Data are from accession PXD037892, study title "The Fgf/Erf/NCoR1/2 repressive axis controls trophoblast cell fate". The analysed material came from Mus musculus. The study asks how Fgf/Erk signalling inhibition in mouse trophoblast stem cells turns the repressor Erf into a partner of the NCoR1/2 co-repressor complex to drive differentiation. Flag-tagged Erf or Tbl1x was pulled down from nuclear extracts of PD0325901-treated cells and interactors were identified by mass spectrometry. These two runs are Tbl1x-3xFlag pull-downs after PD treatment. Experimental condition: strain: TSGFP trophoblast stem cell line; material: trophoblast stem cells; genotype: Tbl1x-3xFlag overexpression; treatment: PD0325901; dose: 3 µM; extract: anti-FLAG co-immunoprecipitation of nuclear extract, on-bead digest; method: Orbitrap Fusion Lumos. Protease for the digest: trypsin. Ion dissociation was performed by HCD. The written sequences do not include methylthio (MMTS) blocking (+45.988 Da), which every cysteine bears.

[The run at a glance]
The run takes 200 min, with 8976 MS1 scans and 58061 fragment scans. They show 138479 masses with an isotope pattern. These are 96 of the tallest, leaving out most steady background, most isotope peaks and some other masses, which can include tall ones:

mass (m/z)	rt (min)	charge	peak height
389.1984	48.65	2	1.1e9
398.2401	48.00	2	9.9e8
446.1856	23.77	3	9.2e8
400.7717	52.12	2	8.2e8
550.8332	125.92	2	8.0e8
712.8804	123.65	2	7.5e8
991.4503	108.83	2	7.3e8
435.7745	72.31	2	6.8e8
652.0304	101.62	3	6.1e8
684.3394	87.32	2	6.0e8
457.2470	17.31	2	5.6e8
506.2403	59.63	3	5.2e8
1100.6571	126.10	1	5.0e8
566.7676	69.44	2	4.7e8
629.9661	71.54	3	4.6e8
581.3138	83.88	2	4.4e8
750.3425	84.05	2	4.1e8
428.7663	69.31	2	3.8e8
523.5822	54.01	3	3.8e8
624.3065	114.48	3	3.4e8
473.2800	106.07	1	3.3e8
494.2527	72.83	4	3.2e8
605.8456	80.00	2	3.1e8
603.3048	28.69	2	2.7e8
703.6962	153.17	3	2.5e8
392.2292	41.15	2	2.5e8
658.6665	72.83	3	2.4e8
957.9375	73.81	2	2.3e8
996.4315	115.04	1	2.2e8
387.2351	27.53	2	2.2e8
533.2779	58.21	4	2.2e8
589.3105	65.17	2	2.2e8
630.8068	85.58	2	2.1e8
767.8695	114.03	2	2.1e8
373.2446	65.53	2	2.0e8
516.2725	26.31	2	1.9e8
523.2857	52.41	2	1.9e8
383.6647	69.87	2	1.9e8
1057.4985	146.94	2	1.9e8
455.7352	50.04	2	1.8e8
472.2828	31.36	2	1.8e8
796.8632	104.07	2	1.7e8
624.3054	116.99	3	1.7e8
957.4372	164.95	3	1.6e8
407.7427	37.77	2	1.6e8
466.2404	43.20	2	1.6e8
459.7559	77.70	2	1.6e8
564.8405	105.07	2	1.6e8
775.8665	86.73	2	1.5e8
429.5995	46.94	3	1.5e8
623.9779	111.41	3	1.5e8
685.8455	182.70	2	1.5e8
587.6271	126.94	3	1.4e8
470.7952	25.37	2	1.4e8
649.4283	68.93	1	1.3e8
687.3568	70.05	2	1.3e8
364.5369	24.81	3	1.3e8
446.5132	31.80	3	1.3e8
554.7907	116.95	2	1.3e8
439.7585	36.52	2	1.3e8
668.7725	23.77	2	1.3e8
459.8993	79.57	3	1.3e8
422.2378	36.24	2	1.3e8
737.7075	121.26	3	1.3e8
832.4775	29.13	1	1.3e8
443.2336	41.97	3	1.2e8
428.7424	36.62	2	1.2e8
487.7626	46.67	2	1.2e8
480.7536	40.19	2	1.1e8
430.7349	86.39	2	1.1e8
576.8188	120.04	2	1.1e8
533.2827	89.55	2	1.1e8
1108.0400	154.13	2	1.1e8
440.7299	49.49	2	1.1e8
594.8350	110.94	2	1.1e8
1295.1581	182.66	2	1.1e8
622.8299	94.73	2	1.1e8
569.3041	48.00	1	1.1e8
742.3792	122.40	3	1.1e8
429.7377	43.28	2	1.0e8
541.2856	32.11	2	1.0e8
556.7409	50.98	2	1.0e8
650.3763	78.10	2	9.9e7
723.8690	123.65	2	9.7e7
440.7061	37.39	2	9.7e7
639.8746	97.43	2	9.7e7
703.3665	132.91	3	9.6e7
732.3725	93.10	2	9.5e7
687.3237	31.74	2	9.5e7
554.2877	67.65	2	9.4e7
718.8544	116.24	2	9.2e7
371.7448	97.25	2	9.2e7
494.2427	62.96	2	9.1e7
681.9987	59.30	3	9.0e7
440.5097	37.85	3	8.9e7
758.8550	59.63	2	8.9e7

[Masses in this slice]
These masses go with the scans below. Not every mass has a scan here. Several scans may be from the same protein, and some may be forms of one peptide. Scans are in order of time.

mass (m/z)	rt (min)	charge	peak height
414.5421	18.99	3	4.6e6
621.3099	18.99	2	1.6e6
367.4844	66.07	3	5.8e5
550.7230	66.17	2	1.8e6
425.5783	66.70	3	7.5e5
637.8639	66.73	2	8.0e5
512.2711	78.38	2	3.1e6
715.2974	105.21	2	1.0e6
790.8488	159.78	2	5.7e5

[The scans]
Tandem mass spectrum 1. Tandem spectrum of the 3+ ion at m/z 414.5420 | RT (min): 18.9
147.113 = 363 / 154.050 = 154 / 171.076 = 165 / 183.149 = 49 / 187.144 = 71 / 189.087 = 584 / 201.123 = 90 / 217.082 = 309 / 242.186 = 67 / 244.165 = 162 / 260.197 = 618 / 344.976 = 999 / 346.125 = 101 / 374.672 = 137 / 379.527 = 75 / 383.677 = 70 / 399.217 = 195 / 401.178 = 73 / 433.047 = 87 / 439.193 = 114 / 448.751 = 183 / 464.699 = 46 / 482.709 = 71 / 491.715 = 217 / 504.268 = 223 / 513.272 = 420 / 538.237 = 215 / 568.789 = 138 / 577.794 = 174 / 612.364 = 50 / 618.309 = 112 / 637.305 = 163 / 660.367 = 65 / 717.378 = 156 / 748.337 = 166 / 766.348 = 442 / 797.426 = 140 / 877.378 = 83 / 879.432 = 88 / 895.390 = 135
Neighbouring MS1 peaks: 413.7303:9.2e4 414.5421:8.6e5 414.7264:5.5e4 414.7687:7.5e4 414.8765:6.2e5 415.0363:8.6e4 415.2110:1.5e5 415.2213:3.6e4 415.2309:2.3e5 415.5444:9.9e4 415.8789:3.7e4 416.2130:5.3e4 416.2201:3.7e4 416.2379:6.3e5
Match: SEEVHREDLK, probability 99%
What each peak is:
260.197	y2
189.087	a2
513.272	y8^2+
147.113	y1
217.082	b2
504.268	y4
491.715	b8^2+
538.237	int HRED
399.217	y6^2+
448.751	y7^2+
577.794	y9^2+
797.426	y6
568.789	y9-H2O^2+
346.125	b3
401.178	int RED
482.709	b8-H2O^2+
242.186	y2-H2O
660.367	y5

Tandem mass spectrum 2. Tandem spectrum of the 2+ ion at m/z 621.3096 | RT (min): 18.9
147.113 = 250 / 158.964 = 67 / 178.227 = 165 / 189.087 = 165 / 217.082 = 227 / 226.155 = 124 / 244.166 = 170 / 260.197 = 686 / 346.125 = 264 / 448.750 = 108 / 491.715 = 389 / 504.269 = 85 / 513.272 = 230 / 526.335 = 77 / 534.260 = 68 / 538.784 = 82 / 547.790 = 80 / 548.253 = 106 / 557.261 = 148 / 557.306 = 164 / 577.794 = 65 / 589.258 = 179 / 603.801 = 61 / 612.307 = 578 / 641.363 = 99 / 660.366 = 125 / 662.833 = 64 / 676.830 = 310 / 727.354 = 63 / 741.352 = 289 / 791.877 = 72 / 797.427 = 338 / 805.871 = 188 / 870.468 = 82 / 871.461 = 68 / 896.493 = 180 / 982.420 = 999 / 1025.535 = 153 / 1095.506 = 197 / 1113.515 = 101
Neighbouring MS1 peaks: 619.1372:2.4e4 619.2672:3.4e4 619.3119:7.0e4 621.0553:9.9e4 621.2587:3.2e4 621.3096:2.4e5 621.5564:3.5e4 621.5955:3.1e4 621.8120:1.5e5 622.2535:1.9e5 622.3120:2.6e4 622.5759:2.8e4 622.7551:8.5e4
The same neutral mass as scan 1, at another charge and at about the same time. Recurring here: that scan's y1, y2, y4, y5, y6, y7^2+, y8^2+ and y9^2+.
Match: SEEVHREDLK, probability 99%
What each peak is:
982.420	b8
260.197	y2
612.307	precursor-H2O^2+
491.715	b8^2+
797.427	y6
346.125	b3
147.113	y1
513.272	y8^2+
217.082	b2
1095.506	b9
896.493	y7
189.087	a2
1025.535	y8
660.366	y5
448.750	y7^2+
548.253	b9^2+
504.269	y4
577.794	y9^2+

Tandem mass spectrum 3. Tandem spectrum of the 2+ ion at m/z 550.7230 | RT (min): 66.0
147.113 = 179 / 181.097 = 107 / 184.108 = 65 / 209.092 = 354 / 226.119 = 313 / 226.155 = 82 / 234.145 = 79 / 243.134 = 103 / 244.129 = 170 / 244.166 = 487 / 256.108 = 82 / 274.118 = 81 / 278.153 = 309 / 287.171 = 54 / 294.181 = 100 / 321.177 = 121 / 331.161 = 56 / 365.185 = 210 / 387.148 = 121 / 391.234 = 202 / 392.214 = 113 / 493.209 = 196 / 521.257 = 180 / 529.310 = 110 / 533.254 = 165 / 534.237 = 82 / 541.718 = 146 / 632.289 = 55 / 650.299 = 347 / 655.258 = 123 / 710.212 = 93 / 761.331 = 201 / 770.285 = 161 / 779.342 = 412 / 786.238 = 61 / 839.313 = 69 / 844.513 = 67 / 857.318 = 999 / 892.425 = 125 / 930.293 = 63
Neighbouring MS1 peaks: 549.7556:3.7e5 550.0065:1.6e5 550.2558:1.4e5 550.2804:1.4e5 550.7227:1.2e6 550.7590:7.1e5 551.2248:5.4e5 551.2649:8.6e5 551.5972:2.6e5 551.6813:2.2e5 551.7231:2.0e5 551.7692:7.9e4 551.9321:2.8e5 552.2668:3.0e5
Match: DKSDCDFPK, probability 99%
What each peak is:
857.318	y7
244.166	y2
226.119	b2-H2O
391.234	y3
493.209	y8^2+
147.113	y1
244.129	b2
770.285	y6
541.718	precursor-H2O^2+
655.258	y5
710.212	b6
226.155	y2-H2O
839.313	y7-H2O
331.161	b3

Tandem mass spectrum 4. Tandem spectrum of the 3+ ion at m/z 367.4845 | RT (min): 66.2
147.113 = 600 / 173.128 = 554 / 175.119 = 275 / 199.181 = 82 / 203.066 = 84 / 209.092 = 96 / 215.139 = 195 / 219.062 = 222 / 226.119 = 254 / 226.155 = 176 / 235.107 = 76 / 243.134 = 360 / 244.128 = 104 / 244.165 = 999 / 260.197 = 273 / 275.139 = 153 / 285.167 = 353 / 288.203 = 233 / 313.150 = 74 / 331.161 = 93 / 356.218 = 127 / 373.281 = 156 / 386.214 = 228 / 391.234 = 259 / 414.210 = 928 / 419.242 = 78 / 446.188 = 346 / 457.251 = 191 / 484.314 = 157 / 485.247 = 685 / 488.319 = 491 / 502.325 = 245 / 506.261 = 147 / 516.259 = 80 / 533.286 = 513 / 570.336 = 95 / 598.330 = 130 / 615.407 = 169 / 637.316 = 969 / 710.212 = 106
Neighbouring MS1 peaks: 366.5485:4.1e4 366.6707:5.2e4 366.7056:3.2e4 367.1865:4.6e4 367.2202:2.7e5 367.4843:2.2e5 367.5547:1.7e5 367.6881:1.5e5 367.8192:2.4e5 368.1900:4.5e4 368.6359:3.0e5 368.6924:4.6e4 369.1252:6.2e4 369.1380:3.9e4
The same neutral mass as scan 3, at another charge and at about the same time. The peaks in common include that scan's b2, b3, b6, y1, y2 and y3.
Match: DKSDCDFPK, probability 99%
What each peak is:
244.165	y2
147.113	y1
446.188	b4
391.234	y3
226.119	b2-H2O
226.155	y2-H2O
506.261	y4
710.212	b6
244.128	b2
331.161	b3
313.150	b3-H2O

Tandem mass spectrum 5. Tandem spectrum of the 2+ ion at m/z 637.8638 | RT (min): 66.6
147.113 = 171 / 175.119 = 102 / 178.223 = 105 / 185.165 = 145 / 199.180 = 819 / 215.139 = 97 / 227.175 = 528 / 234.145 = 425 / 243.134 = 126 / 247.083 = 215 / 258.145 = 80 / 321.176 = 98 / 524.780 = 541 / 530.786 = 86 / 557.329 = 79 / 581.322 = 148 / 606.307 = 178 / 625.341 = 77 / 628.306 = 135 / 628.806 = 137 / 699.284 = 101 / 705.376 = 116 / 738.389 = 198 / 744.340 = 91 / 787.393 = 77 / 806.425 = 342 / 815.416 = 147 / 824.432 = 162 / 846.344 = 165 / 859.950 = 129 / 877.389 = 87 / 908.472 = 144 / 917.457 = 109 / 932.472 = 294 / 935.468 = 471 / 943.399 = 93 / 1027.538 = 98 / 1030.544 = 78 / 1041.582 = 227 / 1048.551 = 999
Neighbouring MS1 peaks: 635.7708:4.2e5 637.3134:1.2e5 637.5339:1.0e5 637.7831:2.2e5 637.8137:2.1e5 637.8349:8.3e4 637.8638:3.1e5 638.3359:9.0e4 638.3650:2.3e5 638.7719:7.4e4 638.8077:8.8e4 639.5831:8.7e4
Match: LILETVKEDSK, probability 99%
What each peak is:
1048.551	y9
199.180	a2
524.780	y9^2+
227.175	b2
935.468	y8
234.145	y2
806.425	y7
1041.582	b9
606.307	y5
147.113	y1
581.322	y10^2+
243.134	int LE
705.376	y6
917.457	y8-H2O
215.139	int LE-CO
258.145	int KE
1030.544	y9-H2O

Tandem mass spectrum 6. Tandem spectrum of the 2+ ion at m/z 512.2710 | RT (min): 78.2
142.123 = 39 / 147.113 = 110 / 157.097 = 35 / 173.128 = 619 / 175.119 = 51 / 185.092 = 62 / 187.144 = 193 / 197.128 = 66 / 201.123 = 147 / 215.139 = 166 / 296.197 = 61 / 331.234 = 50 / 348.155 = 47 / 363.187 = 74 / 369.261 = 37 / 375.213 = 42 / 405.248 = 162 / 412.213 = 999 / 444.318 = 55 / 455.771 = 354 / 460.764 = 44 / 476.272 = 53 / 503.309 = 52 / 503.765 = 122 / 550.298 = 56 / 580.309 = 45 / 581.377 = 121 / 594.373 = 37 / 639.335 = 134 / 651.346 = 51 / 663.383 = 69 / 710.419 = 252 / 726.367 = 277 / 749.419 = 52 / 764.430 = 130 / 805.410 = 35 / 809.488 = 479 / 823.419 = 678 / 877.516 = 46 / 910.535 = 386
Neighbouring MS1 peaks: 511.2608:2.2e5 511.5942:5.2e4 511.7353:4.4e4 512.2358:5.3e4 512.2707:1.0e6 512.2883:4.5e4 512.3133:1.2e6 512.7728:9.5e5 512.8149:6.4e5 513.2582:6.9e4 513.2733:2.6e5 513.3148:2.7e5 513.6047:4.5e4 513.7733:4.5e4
Match: SIPSYLSEK, probability 99%
What each peak is:
412.213	y7^2+
823.419	y7
173.128	a2
726.367	y6
201.123	b2
639.335	y5
147.113	y1
363.187	y3
185.092	int PS
476.272	y4
348.155	int PSY
157.097	int PS-CO
805.410	y7-H2O

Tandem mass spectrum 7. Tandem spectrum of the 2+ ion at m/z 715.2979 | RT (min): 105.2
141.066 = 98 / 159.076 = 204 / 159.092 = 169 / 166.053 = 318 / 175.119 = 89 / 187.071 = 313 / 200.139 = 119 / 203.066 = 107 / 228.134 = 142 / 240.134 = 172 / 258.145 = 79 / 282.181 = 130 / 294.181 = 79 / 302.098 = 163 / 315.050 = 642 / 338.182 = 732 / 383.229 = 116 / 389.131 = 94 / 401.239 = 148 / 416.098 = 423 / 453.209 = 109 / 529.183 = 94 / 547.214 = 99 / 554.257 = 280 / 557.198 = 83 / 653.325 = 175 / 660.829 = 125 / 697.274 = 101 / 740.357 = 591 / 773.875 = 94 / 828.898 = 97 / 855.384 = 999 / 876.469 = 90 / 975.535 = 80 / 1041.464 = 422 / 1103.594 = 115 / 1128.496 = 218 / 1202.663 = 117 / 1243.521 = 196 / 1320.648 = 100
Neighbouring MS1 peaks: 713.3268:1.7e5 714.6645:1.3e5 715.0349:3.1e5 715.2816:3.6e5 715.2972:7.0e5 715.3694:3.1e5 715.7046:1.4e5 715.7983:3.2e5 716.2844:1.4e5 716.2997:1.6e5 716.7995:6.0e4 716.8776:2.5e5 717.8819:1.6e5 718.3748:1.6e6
Match: GEDSWDSVTDYR, probability 99%
What each peak is:
855.384	y7
338.182	y2
740.357	y6
1041.464	y8
187.071	b2
554.257	y4
1128.496	y9
159.076	a2
1243.521	y10
653.325	y5
159.092	imm. W
302.098	b3
453.209	y3
203.066	int DS
389.131	b4
175.119	y1
557.198	b5-H2O
Likely co-fragmented peptide: QVVGAVIDEGLTTK [z=2] - b2 228.134, y8 876.469, y9 975.535, y11 1103.594, y12 1202.663

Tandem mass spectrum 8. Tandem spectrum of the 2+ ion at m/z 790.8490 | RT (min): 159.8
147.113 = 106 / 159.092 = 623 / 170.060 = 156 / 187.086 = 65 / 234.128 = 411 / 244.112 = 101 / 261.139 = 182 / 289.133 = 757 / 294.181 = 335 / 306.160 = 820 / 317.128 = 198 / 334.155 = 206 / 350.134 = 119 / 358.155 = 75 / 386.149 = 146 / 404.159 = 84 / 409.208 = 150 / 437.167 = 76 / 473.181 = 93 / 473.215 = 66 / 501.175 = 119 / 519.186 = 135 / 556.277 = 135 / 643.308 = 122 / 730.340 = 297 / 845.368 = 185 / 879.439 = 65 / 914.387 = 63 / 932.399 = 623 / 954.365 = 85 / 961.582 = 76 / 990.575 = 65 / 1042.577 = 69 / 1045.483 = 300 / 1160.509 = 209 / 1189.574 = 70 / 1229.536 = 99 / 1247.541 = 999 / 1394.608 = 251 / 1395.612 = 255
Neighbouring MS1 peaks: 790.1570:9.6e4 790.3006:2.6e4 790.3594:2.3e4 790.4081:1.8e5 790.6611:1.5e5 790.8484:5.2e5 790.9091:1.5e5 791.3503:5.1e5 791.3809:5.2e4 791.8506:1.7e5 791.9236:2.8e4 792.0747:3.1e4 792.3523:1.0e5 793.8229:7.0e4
Match: WFSDLSDSSFDFK, probability 99%
What each peak is:
1247.541	y11
306.160	a2
932.399	y8
159.092	imm. W
294.181	y2
1045.483	y9
730.340	y6
1395.612	y12 13C
1394.608	y12
1160.509	y10
334.155	b2
845.368	y7
409.208	y3
556.277	y4
643.308	y5
350.134	int FSD
147.113	y1
1229.536	y11-H2O
437.167	int DSSF
914.387	y8-H2O

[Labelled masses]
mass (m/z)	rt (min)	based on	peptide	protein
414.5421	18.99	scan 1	SEEVHREDLK	Ankrd11
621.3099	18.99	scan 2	SEEVHREDLK	Ankrd11
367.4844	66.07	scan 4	DKSDCDFPK	Ankrd11
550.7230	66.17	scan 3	DKSDCDFPK	Ankrd11
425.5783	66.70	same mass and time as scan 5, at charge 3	LILETVKEDSK	Ankrd11
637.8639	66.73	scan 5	LILETVKEDSK	Ankrd11
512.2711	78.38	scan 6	SIPSYLSEK	Ankrd11
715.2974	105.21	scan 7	GEDSWDSVTDYR	Ankrd11
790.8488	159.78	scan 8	WFSDLSDSSFDFK	Ankrd11

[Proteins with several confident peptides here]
- Scans 1, 2, 3, 4, 5, 6, 7 and 8: 6 peptides of Ankyrin repeat domain-containing protein 11 (Ankrd11, E9Q4F7). These scans cover residues 845-869, 879-889, 932-940, 961-970 and 980-988 of its 2643 residues.